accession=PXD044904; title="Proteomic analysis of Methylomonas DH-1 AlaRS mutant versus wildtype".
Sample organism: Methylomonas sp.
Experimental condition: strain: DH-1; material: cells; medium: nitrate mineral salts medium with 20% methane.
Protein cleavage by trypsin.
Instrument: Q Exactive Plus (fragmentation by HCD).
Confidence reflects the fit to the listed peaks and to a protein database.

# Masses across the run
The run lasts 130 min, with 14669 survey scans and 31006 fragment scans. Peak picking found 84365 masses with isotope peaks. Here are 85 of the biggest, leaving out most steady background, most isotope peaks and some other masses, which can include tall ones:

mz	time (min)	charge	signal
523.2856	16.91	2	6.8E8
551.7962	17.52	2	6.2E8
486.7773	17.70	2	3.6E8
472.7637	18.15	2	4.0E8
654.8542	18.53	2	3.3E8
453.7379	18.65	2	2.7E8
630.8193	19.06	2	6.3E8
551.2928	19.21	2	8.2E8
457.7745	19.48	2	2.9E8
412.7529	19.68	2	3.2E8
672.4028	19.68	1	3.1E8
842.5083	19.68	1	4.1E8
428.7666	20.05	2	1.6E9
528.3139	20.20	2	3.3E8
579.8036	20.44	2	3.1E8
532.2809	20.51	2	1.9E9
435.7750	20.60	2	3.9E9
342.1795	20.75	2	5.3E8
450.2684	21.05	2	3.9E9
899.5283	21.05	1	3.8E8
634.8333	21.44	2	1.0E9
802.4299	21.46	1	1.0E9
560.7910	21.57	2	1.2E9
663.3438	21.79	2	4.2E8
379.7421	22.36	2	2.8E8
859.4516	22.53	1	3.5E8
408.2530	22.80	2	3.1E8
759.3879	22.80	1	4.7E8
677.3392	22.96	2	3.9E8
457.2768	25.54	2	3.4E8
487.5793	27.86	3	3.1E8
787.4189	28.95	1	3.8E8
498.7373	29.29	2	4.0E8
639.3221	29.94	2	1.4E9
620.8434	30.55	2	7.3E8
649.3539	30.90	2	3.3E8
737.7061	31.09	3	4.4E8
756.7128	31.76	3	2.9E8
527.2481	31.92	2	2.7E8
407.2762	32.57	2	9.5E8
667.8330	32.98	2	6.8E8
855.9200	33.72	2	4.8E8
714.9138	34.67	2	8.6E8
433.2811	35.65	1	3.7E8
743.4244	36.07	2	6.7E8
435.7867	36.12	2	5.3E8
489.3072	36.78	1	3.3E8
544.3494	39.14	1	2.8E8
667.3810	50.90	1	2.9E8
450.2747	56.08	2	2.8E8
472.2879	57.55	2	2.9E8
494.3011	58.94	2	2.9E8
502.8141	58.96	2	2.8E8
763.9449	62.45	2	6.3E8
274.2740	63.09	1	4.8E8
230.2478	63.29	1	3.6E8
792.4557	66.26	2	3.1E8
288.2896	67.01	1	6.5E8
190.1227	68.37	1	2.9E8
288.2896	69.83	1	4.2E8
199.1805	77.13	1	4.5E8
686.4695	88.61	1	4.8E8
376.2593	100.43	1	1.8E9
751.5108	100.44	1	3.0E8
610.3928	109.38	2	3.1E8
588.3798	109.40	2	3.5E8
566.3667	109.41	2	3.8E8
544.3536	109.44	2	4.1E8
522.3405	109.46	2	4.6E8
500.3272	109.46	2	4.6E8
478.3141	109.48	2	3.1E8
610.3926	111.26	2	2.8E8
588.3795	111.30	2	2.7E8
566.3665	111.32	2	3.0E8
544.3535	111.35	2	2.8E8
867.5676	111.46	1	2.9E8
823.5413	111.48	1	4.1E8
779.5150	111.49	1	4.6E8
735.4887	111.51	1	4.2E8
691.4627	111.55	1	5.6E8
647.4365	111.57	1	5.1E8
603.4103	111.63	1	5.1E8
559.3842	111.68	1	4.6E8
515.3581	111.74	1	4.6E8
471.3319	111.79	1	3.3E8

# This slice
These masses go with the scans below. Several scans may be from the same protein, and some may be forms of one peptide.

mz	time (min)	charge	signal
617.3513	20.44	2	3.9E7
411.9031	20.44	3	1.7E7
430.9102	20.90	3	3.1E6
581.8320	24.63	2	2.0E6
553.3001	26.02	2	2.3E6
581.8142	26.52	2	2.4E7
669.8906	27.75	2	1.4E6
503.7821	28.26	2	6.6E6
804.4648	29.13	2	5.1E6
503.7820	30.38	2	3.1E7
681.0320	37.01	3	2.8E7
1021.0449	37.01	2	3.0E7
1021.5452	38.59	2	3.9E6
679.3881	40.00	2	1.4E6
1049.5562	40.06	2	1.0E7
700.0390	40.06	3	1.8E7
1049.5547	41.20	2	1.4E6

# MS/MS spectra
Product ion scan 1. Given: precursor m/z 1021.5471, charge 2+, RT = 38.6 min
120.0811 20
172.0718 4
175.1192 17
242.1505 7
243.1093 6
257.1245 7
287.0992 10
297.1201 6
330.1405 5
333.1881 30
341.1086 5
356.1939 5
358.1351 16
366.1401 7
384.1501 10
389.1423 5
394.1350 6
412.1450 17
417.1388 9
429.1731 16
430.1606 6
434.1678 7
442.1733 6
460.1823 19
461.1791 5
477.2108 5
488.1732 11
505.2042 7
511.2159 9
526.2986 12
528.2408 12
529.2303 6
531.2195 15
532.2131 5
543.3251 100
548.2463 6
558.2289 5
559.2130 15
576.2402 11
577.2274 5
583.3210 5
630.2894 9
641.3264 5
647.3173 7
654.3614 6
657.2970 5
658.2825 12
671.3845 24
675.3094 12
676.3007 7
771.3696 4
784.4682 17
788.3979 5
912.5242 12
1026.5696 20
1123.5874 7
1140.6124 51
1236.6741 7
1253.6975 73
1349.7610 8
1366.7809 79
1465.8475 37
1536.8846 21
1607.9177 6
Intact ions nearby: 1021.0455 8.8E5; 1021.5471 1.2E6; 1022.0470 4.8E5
Candidates:
  FDGNAAVILNNQLQPIGTR picked at isotope +1, firm, 99%
Source protein: Large ribosomal subunit protein uL14 (rplN, A0A177MTG6, Methylomonas methanica)
Fragment matches:
120.0811  imm(F)
172.0718  GN internal
175.1192  y(1)
242.1505  QL internal
243.1093  NQ internal
257.1245  NAA internal
287.0992  DGN internal
333.1881  y(3)
356.1939  NQL internal
358.1351  DGNA internal
417.1388  b(4)-NH3
434.1678  b(4)
477.2108  a(5)
488.1732  b(5)-NH3
505.2042  b(5)
526.2986  y(5)-NH3
543.3251  y(5)
548.2463  a(6)
558.2289  b(6)-H2O
559.2130  b(6)-NH3
576.2402  b(6)
647.3173  a(7)
654.3614  y(6)-NH3
657.2970  b(7)-H2O
658.2825  b(7)-NH3
671.3845  y(6)
675.3094  b(7)
771.3696  b(8)-NH3
784.4682  y(7)
788.3979  b(8)
912.5242  y(8)
1026.5696  y(9)
1123.5874  y(10)-NH3
1140.6124  y(10)
1236.6741  y(11)-NH3
1253.6975  y(11)
1349.7610  y(12)-NH3
1366.7809  y(12)
1465.8475  y(13)
1536.8846  y(14)
1607.9177  y(15)

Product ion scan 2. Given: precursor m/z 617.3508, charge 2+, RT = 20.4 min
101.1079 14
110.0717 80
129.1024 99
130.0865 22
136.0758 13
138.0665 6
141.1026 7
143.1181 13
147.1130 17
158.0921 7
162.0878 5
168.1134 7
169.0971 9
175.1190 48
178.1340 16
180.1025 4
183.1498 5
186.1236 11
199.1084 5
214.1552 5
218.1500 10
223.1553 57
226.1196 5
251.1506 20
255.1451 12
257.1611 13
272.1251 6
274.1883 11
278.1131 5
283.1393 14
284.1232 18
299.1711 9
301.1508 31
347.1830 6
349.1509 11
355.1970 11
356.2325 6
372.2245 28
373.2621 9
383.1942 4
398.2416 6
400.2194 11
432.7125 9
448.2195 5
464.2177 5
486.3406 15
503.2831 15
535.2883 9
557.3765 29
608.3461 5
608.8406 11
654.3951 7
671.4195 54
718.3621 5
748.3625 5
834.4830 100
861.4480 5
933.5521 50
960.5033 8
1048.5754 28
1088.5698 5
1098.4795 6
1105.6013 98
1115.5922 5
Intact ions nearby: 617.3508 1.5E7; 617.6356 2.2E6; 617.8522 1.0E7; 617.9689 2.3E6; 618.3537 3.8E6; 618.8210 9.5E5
Candidates:
  KGDVYNALVVR, firm, 99%
Source protein: Large ribosomal subunit protein uL14 (rplN, A0A177MTG6, Methylomonas methanica)
Fragment matches:
101.1079  a(1)
136.0758  imm(Y)
158.0921  y(1)-NH3
168.1134  b(2)-H2O
169.0971  b(2)-NH3
175.1190  y(1)
186.1236  b(2)
257.1611  y(2)-NH3
272.1251  GDV internal
274.1883  y(2)
278.1131  YN internal
283.1393  b(3)-H2O
284.1232  b(3)-NH3
299.1711  NAL internal
301.1508  b(3)
349.1509  YNA internal
356.2325  y(3)-NH3
372.2245  a(4)
383.1942  b(4)-NH3
398.2416  NALV internal
400.2194  b(4)
448.2195  VYNA internal
486.3406  y(4)
557.3765  y(5)
608.3461  parent-H2O++
608.8406  parent-NH3++
654.3951  y(6)-NH3
671.4195  y(6)
748.3625  b(7)
834.4830  y(7)
861.4480  b(8)
933.5521  y(8)
1048.5754  y(9)
1088.5698  y(10)-NH3
1105.6013  y(10)

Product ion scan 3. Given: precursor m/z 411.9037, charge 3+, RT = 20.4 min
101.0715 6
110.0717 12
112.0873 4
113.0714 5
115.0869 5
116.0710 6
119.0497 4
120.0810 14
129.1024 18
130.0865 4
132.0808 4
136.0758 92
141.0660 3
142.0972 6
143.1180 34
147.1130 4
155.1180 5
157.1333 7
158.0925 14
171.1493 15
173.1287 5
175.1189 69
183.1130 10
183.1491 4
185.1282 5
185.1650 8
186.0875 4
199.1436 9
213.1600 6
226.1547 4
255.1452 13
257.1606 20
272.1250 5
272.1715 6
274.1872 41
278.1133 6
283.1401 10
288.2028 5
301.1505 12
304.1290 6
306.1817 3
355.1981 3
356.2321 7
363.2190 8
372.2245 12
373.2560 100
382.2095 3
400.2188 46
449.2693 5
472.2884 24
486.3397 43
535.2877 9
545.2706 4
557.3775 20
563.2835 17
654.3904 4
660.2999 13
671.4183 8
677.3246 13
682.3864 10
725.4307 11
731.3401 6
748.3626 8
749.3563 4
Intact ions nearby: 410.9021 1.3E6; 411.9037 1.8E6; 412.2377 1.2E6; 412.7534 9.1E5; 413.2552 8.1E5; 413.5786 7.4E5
Same neutral mass as scan 2, in a different charge state and at about the same time. The peaks in common include that scan's b(3), b(4), b(7), y(1), y(2), y(4), y(5) and y(6).
Candidates:
  KGDVYNALVVR, firm, 99%
Source protein: Large ribosomal subunit protein uL14 (rplN, A0A177MTG6, Methylomonas methanica)
Fragment matches:
112.0873  imm(R-NH3)
136.0758  imm(Y)
157.1333  AL-CO internal
158.0925  y(1)-NH3
171.1493  VV-CO internal
175.1189  y(1)
185.1282  AL internal
185.1650  LV-CO internal
186.0875  NA internal
199.1436  VV internal
213.1600  LV internal
257.1606  y(2)-NH3
272.1250  GDV internal
274.1872  y(2)
278.1133  YN internal
283.1401  b(3)-H2O
301.1505  b(3)
356.2321  y(3)-NH3
372.2245  a(4)
373.2560  y(3)
382.2095  b(4)-H2O
400.2188  b(4)
486.3397  y(4)
535.2877  a(5)
545.2706  b(5)-H2O
557.3775  y(5)
563.2835  b(5)
654.3904  y(6)-NH3
660.2999  b(6)-NH3
671.4183  y(6)
677.3246  b(6)
731.3401  b(7)-NH3
748.3626  b(7)

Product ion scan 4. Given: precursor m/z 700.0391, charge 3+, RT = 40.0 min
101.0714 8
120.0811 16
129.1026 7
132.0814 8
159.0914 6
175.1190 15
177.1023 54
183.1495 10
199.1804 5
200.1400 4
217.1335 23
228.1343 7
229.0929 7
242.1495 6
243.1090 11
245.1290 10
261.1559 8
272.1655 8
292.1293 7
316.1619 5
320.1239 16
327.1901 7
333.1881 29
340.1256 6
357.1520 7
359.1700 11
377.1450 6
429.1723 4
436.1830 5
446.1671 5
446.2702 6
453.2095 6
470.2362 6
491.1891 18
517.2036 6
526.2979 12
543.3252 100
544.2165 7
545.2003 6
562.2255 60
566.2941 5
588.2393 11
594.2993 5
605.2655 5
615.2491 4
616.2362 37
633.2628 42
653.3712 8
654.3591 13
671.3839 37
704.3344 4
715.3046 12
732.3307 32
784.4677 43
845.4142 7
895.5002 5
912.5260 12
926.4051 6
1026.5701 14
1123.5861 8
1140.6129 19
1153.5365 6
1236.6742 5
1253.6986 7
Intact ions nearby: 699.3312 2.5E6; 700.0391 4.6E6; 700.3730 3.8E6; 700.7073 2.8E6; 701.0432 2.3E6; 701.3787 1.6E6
Candidates:
  [Carbamidomethyl]-FDGNAAVILNNQLQPIGTR, fair, 65%
  FD[Carbamidomethyl]GNAAVILNNQLQPIGTR, speculative, 5%
Source protein: Large ribosomal subunit protein uL14 (rplN, A0A177MTG6, Methylomonas methanica), if the peptide is right
Fragment matches for the first candidate:
101.0714  imm(Q)
120.0811  imm(F)
175.1190  y(1)
177.1023  a(1)
200.1400  LN-CO internal
228.1343  LN internal
229.0929  NN internal
242.1495  QL internal
243.1090  NQ internal
272.1655  y(5)++
292.1293  a(2)
316.1619  y(3)-NH3
320.1239  b(2)
327.1901  y(6)-H2O++
333.1881  y(3)
357.1520  NNQ internal
377.1450  b(3)
446.2702  y(4)
470.2362  LNNQ internal
491.1891  b(4)
526.2979  y(5)-NH3
543.3252  y(5)
544.2165  b(5)-H2O
545.2003  b(5)-NH3
562.2255  b(5)
605.2655  a(6)
615.2491  b(6)-H2O
616.2362  b(6)-NH3
633.2628  b(6)
653.3712  y(6)-H2O
654.3591  y(6)-NH3
671.3839  y(6)
704.3344  a(7)
715.3046  b(7)-NH3
732.3307  b(7)
784.4677  y(7)
845.4142  b(8)
895.5002  y(8)-NH3
912.5260  y(8)
1026.5701  y(9)
1123.5861  y(10)-NH3
1140.6129  y(10)
1236.6742  y(11)-NH3
1253.6986  y(11)

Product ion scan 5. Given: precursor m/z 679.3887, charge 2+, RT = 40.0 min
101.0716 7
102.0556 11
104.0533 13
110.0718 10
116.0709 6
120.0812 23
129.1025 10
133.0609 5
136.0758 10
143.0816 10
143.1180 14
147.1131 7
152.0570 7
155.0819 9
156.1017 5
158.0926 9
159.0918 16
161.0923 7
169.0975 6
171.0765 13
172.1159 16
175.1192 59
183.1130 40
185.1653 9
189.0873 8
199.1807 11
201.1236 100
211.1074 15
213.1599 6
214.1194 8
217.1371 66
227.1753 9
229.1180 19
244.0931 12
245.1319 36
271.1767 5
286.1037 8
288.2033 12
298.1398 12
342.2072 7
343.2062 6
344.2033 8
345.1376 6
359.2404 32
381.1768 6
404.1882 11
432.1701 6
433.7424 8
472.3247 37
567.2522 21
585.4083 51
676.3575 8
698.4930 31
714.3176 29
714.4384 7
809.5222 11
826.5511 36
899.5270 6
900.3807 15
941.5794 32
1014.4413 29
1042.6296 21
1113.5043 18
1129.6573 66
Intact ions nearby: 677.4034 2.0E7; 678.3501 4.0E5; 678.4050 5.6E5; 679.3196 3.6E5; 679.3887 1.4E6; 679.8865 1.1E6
Candidates:
  EVSTDQLLLALR, firm, 99%
Source protein: Flagellar motor switch protein FliG (A1332_04520, A0A177LYN0, Methylomonas methanica)
Fragment matches:
101.0716  imm(Q)
102.0556  a(1)
158.0926  y(1)-NH3
161.0923  ST-CO internal
171.0765  ST-H2O internal
175.1192  y(1)
189.0873  ST internal
199.1807  LL-CO internal
201.1236  a(2)
211.1074  b(2)-H2O
227.1753  LL internal
229.1180  b(2)
244.0931  DQ internal
271.1767  y(2)-NH3
288.2033  y(2)
298.1398  b(3)-H2O
359.2404  y(3)
432.1701  STDQ internal
472.3247  y(4)
585.4083  y(5)
698.4930  y(6)
809.5222  y(7)-NH3
826.5511  y(7)
941.5794  y(8)
1042.6296  y(9)
1129.6573  y(10)

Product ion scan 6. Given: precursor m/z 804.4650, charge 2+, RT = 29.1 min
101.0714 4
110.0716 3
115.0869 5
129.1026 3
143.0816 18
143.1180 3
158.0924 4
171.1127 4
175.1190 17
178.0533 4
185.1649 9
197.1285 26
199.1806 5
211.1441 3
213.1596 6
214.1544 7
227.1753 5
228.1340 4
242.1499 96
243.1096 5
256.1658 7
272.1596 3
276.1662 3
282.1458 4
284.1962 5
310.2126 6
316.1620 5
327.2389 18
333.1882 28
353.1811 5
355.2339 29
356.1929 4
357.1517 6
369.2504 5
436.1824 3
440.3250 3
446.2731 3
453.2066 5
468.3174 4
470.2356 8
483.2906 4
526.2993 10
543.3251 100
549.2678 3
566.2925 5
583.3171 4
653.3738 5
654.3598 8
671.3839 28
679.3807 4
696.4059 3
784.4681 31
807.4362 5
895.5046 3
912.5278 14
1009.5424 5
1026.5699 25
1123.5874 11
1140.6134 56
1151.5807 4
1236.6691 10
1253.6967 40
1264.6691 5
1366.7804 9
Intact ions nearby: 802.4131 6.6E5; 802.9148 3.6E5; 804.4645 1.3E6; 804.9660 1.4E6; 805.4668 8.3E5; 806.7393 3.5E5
Candidates:
  AAVILNNQLQPIGTR, firm, 99%
Source protein: Large ribosomal subunit protein uL14 (rplN, A0A177MTG6, Methylomonas methanica)
Fragment matches:
101.0714  imm(Q)
115.0869  a(2)
143.0816  b(2)
143.1180  AV-CO internal
158.0924  y(1)-NH3
171.1127  AV internal
175.1190  y(1)
185.1649  VI-CO internal
199.1806  IL-CO internal
211.1441  PI internal
213.1596  VI internal
214.1544  a(3)
227.1753  IL internal
228.1340  LN internal
242.1499  b(3)
243.1096  NQ internal
272.1596  IGT internal
276.1662  y(2)
284.1962  AVI internal
316.1620  y(3)-NH3
327.2389  a(4)
333.1882  y(3)
355.2339  b(4)
356.1929  NQL internal
357.1517  NNQ internal
440.3250  a(5)
446.2731  y(4)
468.3174  b(5)
470.2356  LNNQ internal
526.2993  y(5)-NH3
543.3251  y(5)
653.3738  y(6)-H2O
654.3598  y(6)-NH3
671.3839  y(6)
679.3807  b(7)-NH3
696.4059  b(7)
784.4681  y(7)
807.4362  b(8)-NH3
895.5046  y(8)-NH3
912.5278  y(8)
1009.5424  y(9)-NH3
1026.5699  y(9)
1123.5874  y(10)-NH3
1140.6134  y(10)
1236.6691  y(11)-NH3
1253.6967  y(11)
1366.7804  y(12)

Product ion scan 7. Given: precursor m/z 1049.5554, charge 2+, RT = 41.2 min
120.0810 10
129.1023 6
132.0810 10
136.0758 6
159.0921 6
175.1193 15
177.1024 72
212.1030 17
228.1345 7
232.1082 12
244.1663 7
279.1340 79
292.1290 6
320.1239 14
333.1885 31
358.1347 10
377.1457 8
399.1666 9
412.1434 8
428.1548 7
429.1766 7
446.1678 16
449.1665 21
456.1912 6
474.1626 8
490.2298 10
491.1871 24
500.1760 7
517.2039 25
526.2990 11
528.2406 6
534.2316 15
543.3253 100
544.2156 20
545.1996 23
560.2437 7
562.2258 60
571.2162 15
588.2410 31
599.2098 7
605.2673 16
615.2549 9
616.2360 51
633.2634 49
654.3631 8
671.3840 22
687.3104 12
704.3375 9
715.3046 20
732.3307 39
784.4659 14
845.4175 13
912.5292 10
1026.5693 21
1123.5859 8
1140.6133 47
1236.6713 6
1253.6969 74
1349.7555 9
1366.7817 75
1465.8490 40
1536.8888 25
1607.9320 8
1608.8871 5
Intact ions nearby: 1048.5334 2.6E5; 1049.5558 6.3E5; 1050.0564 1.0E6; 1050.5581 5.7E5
Candidates:
  FD[Carbamidomethyl]GNAAVILNNQLQPIGTR, tentative, 45%
  [Carbamidomethyl]-FDGNAAVILNNQLQPIGTR, speculative, 10%
Source protein: Large ribosomal subunit protein uL14 (rplN, A0A177MTG6, Methylomonas methanica), if the peptide is right
Fragment matches for the first candidate:
120.0810  imm(F)
175.1193  y(1)
228.1345  LN internal
292.1290  a(2)
320.1239  b(2)
333.1885  y(3)
377.1457  b(3)
474.1626  b(4)-NH3
491.1871  b(4)
526.2990  y(5)-NH3
534.2316  a(5)
543.3253  y(5)
544.2156  b(5)-H2O
545.1996  b(5)-NH3
562.2258  b(5)
605.2673  a(6)
615.2549  b(6)-H2O
616.2360  b(6)-NH3
633.2634  b(6)
654.3631  y(6)-NH3
671.3840  y(6)
704.3375  a(7)
715.3046  b(7)-NH3
732.3307  b(7)
784.4659  y(7)
845.4175  b(8)
912.5292  y(8)
1026.5693  y(9)
1123.5859  y(10)-NH3
1140.6133  y(10)
1236.6713  y(11)-NH3
1253.6969  y(11)
1349.7555  y(12)-NH3
1366.7817  y(12)
1465.8490  y(13)
1536.8888  y(14)
1607.9320  y(15)

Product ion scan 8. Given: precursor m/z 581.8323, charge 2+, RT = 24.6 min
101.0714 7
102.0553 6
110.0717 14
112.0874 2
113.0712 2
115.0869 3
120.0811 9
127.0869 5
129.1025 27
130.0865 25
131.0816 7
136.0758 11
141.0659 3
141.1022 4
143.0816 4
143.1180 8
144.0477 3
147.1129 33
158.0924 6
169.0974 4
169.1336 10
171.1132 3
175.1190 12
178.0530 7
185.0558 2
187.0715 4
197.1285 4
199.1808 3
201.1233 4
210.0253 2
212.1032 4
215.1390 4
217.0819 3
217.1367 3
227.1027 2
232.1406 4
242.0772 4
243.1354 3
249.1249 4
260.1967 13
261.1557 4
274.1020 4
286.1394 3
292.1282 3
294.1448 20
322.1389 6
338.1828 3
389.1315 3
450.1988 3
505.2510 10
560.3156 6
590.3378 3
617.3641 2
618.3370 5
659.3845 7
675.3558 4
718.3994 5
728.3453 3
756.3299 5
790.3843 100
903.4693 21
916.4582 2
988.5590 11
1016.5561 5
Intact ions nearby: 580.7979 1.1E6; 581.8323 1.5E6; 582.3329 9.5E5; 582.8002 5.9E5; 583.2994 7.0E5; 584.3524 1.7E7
Candidates:
  [Carbamidomethyl]-RYAGIGDIIK, tentative, 50%
Source protein: Large ribosomal subunit protein uL14 (rplN, A0A177MTG6, Methylomonas methanica), if the peptide is right
Fragment matches:
112.0874  imm(R-NH3)
129.1025  y(1)-H2O
130.0865  y(1)-NH3
136.0758  imm(Y)
143.1180  GI-CO internal
147.1129  y(1)
171.1132  GI internal
260.1967  y(2)
286.1394  IGD internal
292.1282  YAG internal
338.1828  b(6)++
505.2510  b(4)
590.3378  a(5)
618.3370  b(5)
675.3558  b(6)
790.3843  b(7)
903.4693  b(8)
988.5590  a(9)
1016.5561  b(9)

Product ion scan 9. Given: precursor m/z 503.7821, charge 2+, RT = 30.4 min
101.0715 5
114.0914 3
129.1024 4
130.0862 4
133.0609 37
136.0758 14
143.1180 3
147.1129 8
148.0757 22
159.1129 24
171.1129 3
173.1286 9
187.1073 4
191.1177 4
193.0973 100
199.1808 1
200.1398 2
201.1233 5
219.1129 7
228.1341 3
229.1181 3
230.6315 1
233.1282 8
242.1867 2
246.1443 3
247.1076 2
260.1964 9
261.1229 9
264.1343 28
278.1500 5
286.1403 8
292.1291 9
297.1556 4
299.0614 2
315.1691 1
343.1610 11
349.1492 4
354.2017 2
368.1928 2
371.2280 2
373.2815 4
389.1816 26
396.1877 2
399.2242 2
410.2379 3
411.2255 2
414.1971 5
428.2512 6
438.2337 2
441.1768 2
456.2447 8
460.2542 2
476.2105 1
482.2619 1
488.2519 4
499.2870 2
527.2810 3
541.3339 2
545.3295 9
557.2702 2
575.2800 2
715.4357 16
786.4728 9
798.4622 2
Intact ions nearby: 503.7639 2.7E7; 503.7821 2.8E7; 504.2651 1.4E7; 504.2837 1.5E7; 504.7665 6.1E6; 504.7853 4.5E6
Candidates:
  [Carbamidomethyl]-YAGIGDIIK, good, 90%
Source protein: Large ribosomal subunit protein uL14 (rplN, A0A177MTG6, Methylomonas methanica)
Fragment matches:
129.1024  y(1)-H2O
130.0862  y(1)-NH3
136.0758  imm(Y)
143.1180  GI-CO internal
147.1129  y(1)
171.1129  GI internal
193.0973  a(1)
201.1233  DI-CO internal
228.1341  GIG internal
229.1181  DI internal
242.1867  y(2)-H2O
260.1964  y(2)
264.1343  a(2)
286.1403  IGD internal
292.1291  b(2)
343.1610  GIGD internal
349.1492  b(3)
373.2815  y(3)
399.2242  IGDI internal
545.3295  y(5)
715.4357  y(7)
786.4728  y(8)

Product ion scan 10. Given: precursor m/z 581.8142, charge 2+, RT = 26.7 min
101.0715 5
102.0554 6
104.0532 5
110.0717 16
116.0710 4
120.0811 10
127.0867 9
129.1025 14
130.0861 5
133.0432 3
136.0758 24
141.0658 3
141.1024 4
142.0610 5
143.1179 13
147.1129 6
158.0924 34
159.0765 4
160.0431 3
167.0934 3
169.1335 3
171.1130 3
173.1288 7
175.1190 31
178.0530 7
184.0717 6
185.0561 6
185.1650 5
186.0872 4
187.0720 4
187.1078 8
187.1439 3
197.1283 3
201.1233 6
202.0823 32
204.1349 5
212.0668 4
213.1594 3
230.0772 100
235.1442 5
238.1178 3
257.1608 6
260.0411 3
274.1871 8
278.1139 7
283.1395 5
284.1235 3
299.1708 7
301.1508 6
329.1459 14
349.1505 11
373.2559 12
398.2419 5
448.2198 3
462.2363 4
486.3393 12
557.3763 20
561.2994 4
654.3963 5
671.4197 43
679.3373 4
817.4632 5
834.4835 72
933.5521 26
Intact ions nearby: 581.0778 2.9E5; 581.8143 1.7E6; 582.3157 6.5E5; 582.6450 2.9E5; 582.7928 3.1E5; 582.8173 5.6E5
Against scan 2, this peptide measures about 71.07 Da lighter. The peaks in common include scan 2's y(1), y(2), y(4), y(5), y(6), y(7) and y(8). Shifted by that mass: scan 2's b(3) to 230.0772 (b(2) here), b(4) to 329.1459 (b(3) here).
Candidates:
  [Carbamidomethyl]-GDVYNALVVR, fair, 70%
Source protein: Large ribosomal subunit protein uL14 (rplN, A0A177MTG6, Methylomonas methanica), if the peptide is right
Fragment matches:
136.0758  imm(Y)
158.0924  y(1)-NH3
175.1190  y(1)
185.1650  LV-CO internal
186.0872  NA internal
202.0823  a(2)
212.0668  b(2)-H2O
213.1594  LV internal
230.0772  b(2)
257.1608  y(2)-NH3
274.1871  y(2)
278.1139  YN internal
299.1708  NAL internal
301.1508  a(3)
329.1459  b(3)
349.1505  YNA internal
373.2559  y(3)
398.2419  NALV internal
448.2198  VYNA internal
462.2363  YNAL internal
486.3393  y(4)
557.3763  y(5)
654.3963  y(6)-NH3
671.4197  y(6)
817.4632  y(7)-NH3
834.4835  y(7)
933.5521  y(8)

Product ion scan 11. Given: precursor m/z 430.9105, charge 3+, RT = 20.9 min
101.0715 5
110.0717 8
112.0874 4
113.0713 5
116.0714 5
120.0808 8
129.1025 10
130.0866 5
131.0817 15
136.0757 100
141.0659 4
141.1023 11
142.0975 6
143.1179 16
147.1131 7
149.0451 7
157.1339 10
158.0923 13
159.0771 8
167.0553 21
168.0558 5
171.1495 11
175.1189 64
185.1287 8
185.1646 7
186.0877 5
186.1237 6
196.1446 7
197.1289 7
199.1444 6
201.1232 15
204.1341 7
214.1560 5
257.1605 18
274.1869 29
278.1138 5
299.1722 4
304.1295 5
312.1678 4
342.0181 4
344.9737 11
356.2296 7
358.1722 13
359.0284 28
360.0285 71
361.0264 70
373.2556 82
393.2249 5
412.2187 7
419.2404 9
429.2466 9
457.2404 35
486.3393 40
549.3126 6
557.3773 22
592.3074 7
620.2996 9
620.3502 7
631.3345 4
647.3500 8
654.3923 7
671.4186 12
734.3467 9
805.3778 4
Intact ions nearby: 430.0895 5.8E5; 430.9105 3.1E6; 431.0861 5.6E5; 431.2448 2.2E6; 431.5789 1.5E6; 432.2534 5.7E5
Relative to scan 3, the neutral mass is about 57.02 Da heavier. The peaks in common include that scan's y(1), y(2), y(3), y(4), y(5) and y(6). Moved by the same mass: scan 3's b(3) to 358.1722, b(4) to 457.2404, b(5) to 620.2996, b(6) to 734.3467, b(7) to 805.3778.
Candidates:
  [Carbamidomethyl]-KGDVYNALVVR, tentative, 60%
  KGD[Carbamidomethyl]VYNALVVR, speculative, 10%
Source protein: Large ribosomal subunit protein uL14 (rplN, A0A177MTG6, Methylomonas methanica), if the peptide is right
Fragment matches for the first candidate:
112.0874  imm(R-NH3)
113.0713  b(2)-H2O++
136.0757  imm(Y)
157.1339  AL-CO internal
158.0923  y(1)-NH3
171.1495  VV-CO internal
175.1189  y(1)
185.1287  AL internal
186.0877  NA internal
186.1237  b(1)
199.1444  VV internal
257.1605  y(2)-NH3
274.1869  y(2)
278.1138  YN internal
299.1722  NAL internal
356.2296  y(3)-NH3
358.1722  b(3)
373.2556  y(3)
429.2466  a(4)
457.2404  b(4)
486.3393  y(4)
557.3773  y(5)
592.3074  a(5)
620.2996  b(5)
654.3923  y(6)-NH3
671.4186  y(6)
734.3467  b(6)
805.3778  b(7)

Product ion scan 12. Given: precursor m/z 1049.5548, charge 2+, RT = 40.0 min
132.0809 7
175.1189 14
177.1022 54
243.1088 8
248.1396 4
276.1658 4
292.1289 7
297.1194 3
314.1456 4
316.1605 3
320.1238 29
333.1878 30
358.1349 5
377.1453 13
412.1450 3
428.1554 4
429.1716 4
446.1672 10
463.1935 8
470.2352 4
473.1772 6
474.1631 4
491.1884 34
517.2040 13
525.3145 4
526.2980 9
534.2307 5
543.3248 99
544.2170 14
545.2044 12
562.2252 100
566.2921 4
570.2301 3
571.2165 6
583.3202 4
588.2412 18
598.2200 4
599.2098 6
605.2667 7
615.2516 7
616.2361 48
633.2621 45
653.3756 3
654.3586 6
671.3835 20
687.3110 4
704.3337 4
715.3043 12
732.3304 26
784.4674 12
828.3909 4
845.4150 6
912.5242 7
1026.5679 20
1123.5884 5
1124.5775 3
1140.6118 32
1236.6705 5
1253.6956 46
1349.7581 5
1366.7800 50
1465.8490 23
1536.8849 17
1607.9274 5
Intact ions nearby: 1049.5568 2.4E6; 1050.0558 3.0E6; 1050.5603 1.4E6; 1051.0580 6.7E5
Candidates:
  FD[Carbamidomethyl]GNAAVILNNQLQPIGTR, tentative, 45%
  [Carbamidomethyl]-FDGNAAVILNNQLQPIGTR, speculative, 15%
Source protein: Large ribosomal subunit protein uL14 (rplN, A0A177MTG6, Methylomonas methanica), if the peptide is right
Fragment matches for the first candidate:
175.1189  y(1)
243.1088  NQ internal
276.1658  y(2)
292.1289  a(2)
314.1456  GNAA internal
316.1605  y(3)-NH3
320.1238  b(2)
333.1878  y(3)
377.1453  b(3)
463.1935  a(4)
470.2352  LNNQ internal
473.1772  b(4)-H2O
474.1631  b(4)-NH3
491.1884  b(4)
525.3145  y(5)-H2O
526.2980  y(5)-NH3
534.2307  a(5)
543.3248  y(5)
544.2170  b(5)-H2O
545.2044  b(5)-NH3
562.2252  b(5)
605.2667  a(6)
615.2516  b(6)-H2O
616.2361  b(6)-NH3
633.2621  b(6)
653.3756  y(6)-H2O
654.3586  y(6)-NH3
671.3835  y(6)
704.3337  a(7)
715.3043  b(7)-NH3
732.3304  b(7)
784.4674  y(7)
828.3909  b(8)-NH3
845.4150  b(8)
912.5242  y(8)
1026.5679  y(9)
1123.5884  y(10)-NH3
1140.6118  y(10)
1236.6705  y(11)-NH3
1253.6956  y(11)
1349.7581  y(12)-NH3
1366.7800  y(12)
1465.8490  y(13)
1536.8849  y(14)
1607.9274  y(15)

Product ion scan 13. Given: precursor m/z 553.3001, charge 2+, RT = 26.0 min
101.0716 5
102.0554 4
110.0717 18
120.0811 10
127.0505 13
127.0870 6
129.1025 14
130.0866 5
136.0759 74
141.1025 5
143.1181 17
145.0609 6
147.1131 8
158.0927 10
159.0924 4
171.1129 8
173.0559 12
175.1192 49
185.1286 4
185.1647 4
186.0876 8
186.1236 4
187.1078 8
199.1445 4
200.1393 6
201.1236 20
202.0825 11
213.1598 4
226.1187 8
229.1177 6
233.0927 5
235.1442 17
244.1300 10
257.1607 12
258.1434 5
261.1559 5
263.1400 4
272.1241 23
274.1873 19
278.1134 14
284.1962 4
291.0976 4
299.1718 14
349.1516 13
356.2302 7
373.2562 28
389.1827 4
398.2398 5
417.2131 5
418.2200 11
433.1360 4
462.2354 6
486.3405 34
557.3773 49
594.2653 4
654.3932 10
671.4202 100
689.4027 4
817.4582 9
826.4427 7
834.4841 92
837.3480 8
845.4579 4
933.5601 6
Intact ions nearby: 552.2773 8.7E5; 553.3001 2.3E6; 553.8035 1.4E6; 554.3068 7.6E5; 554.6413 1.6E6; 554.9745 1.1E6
Compared with scan 2, the neutral mass is about 128.10 Da lighter. Recurring here: scan 2's y(1), y(2), y(4), y(5), y(6), y(7) and y(8). Moved by the same mass: that scan's b(3) to 173.0559 (b(2) here), b(4) to 272.1241 (b(3) here).
Candidates:
  GDVYNALVVR, good, 90%
Source protein: Large ribosomal subunit protein uL14 (rplN, A0A177MTG6, Methylomonas methanica)
Fragment matches:
136.0759  imm(Y)
145.0609  a(2)
158.0927  y(1)-NH3
173.0559  b(2)
175.1192  y(1)
185.1286  AL internal
185.1647  LV-CO internal
186.0876  NA internal
199.1445  VV internal
213.1598  LV internal
235.1442  VY-CO internal
244.1300  a(3)
257.1607  y(2)-NH3
263.1400  VY internal
272.1241  b(3)
274.1873  y(2)
278.1134  YN internal
284.1962  ALV internal
299.1718  NAL internal
349.1516  YNA internal
356.2302  y(3)-NH3
373.2562  y(3)
398.2398  NALV internal
462.2354  YNAL internal
486.3405  y(4)
557.3773  y(5)
654.3932  y(6)-NH3
671.4202  y(6)
817.4582  y(7)-NH3
834.4841  y(7)
933.5601  y(8)

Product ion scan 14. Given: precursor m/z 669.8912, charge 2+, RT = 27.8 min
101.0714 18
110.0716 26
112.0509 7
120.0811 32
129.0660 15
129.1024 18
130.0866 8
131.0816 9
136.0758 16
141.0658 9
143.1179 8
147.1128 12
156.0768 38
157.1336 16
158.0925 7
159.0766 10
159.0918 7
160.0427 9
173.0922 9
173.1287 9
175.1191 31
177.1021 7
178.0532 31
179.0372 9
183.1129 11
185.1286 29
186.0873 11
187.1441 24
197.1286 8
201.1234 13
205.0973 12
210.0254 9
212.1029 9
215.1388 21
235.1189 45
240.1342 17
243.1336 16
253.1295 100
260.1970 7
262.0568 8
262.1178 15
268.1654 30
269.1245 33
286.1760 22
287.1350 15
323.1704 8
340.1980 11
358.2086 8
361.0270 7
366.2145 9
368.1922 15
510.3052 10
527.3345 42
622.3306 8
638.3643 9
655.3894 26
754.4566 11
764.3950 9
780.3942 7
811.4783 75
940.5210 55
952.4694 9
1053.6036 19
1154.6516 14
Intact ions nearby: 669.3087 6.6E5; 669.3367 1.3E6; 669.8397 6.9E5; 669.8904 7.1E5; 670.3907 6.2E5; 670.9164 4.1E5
Candidates:
  IATLEGVQPAALR, firm, 99%
Source protein: Flagellar motor switch protein FliG (A1332_04520, A0A177LYN0, Methylomonas methanica)
Fragment matches:
101.0714  imm(Q)
157.1336  a(2)
158.0925  y(1)-NH3
175.1191  y(1)
185.1286  b(2)
240.1342  PAA internal
268.1654  b(3)-H2O
286.1760  b(3)
368.1922  QPAA internal
510.3052  y(5)-NH3
527.3345  y(5)
638.3643  y(6)-NH3
655.3894  y(6)
754.4566  y(7)
811.4783  y(8)
940.5210  y(9)
1053.6036  y(10)
1154.6516  y(11)

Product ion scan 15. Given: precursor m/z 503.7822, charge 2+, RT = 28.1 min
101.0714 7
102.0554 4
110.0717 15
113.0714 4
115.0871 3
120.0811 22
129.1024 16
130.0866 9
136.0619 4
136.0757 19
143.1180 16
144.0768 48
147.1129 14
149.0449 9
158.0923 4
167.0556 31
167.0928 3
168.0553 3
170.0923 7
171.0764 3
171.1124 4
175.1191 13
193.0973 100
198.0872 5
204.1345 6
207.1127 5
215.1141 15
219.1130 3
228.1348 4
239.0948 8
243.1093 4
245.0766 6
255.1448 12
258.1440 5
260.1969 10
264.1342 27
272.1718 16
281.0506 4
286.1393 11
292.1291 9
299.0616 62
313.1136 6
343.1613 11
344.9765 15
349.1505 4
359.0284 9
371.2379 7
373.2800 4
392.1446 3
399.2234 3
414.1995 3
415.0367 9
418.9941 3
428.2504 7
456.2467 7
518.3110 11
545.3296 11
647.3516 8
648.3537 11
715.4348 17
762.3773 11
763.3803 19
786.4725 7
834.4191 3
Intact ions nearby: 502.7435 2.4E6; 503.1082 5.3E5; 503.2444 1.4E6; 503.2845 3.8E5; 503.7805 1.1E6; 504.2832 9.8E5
Candidates: unidentified

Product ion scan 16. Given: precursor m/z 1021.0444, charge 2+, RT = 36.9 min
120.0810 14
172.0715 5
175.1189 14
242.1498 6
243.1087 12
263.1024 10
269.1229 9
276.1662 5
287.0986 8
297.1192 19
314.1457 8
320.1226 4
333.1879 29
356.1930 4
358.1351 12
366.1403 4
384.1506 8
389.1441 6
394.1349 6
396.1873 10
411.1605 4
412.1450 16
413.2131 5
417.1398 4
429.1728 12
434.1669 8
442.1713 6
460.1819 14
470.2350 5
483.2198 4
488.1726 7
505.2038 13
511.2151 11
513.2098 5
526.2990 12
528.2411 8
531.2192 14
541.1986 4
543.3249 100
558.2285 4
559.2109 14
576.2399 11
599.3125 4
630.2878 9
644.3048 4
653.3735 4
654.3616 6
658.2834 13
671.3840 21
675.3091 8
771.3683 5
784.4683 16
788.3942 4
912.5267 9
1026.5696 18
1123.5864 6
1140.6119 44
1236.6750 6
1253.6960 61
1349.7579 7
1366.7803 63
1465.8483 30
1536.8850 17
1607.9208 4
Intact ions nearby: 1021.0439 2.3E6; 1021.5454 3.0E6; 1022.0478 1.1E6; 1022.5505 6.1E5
Relative to scan 6, this peptide measures about 433.16 Da heavier. Recurring here: that scan's y(5), y(6), y(7), y(8), y(9), y(10), y(11) and y(12). Moved by the same mass: scan 6's b(2) to 576.2399 (b(6) here), b(3) to 675.3091 (b(7) here), b(4) to 788.3942 (b(8) here).
Candidates:
  FDGNAAVILNNQLQPIGTR, firm, 99%
Source protein: Large ribosomal subunit protein uL14 (rplN, A0A177MTG6, Methylomonas methanica)
Fragment matches:
120.0810  imm(F)
172.0715  GN internal
175.1189  y(1)
242.1498  QL internal
243.1087  NQ internal
263.1024  b(2)
276.1662  y(2)
287.0986  DGN internal
314.1457  GNAA internal
320.1226  b(3)
333.1879  y(3)
356.1930  NQL internal
358.1351  DGNA internal
417.1398  b(4)-NH3
434.1669  b(4)
470.2350  LNNQ internal
488.1726  b(5)-NH3
505.2038  b(5)
526.2990  y(5)-NH3
543.3249  y(5)
558.2285  b(6)-H2O
559.2109  b(6)-NH3
576.2399  b(6)
653.3735  y(6)-H2O
654.3616  y(6)-NH3
658.2834  b(7)-NH3
671.3840  y(6)
675.3091  b(7)
771.3683  b(8)-NH3
784.4683  y(7)
788.3942  b(8)
912.5267  y(8)
1026.5696  y(9)
1123.5864  y(10)-NH3
1140.6119  y(10)
1236.6750  y(11)-NH3
1253.6960  y(11)
1349.7579  y(12)-NH3
1366.7803  y(12)
1465.8483  y(13)
1536.8850  y(14)
1607.9208  y(15)

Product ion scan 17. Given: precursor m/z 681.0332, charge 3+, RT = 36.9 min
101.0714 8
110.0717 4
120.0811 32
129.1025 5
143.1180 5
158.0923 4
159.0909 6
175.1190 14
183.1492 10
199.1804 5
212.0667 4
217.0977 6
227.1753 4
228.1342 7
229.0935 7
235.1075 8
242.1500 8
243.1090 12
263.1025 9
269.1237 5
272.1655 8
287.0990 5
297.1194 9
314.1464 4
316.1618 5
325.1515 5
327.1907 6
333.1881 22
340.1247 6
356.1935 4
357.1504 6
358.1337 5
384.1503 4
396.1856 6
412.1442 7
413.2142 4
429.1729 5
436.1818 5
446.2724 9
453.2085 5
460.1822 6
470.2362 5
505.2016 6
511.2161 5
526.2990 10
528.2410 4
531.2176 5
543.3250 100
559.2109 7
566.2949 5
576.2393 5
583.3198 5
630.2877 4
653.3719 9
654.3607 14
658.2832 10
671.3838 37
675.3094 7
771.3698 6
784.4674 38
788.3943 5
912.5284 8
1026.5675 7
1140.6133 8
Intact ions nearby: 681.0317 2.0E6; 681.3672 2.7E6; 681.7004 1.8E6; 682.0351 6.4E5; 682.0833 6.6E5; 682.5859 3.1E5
The same neutral mass as scan 16, at another charge and at about the same time. Shared peaks include that scan's y(1), y(3), y(5), y(6), y(7), y(8), y(9) and y(10).
Candidates:
  FDGNAAVILNNQLQPIGTR, firm, 99%
Source protein: Large ribosomal subunit protein uL14 (rplN, A0A177MTG6, Methylomonas methanica)
Fragment matches:
101.0714  imm(Q)
120.0811  imm(F)
158.0923  y(1)-NH3
175.1190  y(1)
199.1804  IL-CO internal
227.1753  IL internal
228.1342  LN internal
229.0935  NN internal
235.1075  a(2)
242.1500  QL internal
243.1090  NQ internal
263.1025  b(2)
272.1655  y(5)++
287.0990  DGN internal
314.1464  GNAA internal
316.1618  y(3)-NH3
327.1907  y(6)-H2O++
333.1881  y(3)
356.1935  NQL internal
357.1504  NNQ internal
358.1337  DGNA internal
446.2724  y(4)
470.2362  LNNQ internal
505.2016  b(5)
526.2990  y(5)-NH3
543.3250  y(5)
559.2109  b(6)-NH3
576.2393  b(6)
653.3719  y(6)-H2O
654.3607  y(6)-NH3
658.2832  b(7)-NH3
671.3838  y(6)
675.3094  b(7)
771.3698  b(8)-NH3
784.4674  y(7)
788.3943  b(8)
912.5284  y(8)
1026.5675  y(9)
1140.6133  y(10)

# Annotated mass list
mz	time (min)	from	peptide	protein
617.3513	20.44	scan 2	KGDVYNALVVR	rplN
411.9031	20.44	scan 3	KGDVYNALVVR	rplN
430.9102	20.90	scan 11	[Carbamidomethyl]-KGDVYNALVVR (uncertain)	rplN, if the peptide is right
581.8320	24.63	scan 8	[Carbamidomethyl]-RYAGIGDIIK (uncertain)	rplN, if the peptide is right
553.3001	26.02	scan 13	GDVYNALVVR	rplN
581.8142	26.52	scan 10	[Carbamidomethyl]-GDVYNALVVR (uncertain)	rplN, if the peptide is right
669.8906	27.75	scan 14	IATLEGVQPAALR	Flagellar motor switch protein FliG (A0A177LYN0)
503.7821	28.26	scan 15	unlabelled	-
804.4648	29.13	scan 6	AAVILNNQLQPIGTR	rplN
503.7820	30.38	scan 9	[Carbamidomethyl]-YAGIGDIIK	rplN
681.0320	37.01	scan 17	FDGNAAVILNNQLQPIGTR	rplN
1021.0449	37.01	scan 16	FDGNAAVILNNQLQPIGTR	rplN
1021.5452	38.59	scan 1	FDGNAAVILNNQLQPIGTR picked at isotope +1	rplN
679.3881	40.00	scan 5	EVSTDQLLLALR	Flagellar motor switch protein FliG (A0A177LYN0)
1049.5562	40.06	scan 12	FD[Carbamidomethyl]GNAAVILNNQLQPIGTR (only a guess)	rplN, if the peptide is right
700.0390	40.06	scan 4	[Carbamidomethyl]-FDGNAAVILNNQLQPIGTR (uncertain)	rplN, if the peptide is right
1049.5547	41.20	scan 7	FD[Carbamidomethyl]GNAAVILNNQLQPIGTR (only a guess)	rplN, if the peptide is right

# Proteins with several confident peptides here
- Scans 1, 2, 3, 6, 9, 13, 16 and 17: 5 peptides of Large ribosomal subunit protein uL14 (rplN, A0A177MTG6, Methylomonas methanica). These scans cover residues 32-40, 54-64 and 79-97 of its 122 residues. Scans 4, 7, 8, 10, 11 and 12 may belong here too.
- Scans 5 and 14: 2 peptides of Flagellar motor switch protein FliG (A1332_04520, A0A177LYN0, Methylomonas methanica). These scans cover residues 163-175 and 256-267 of its 336 residues.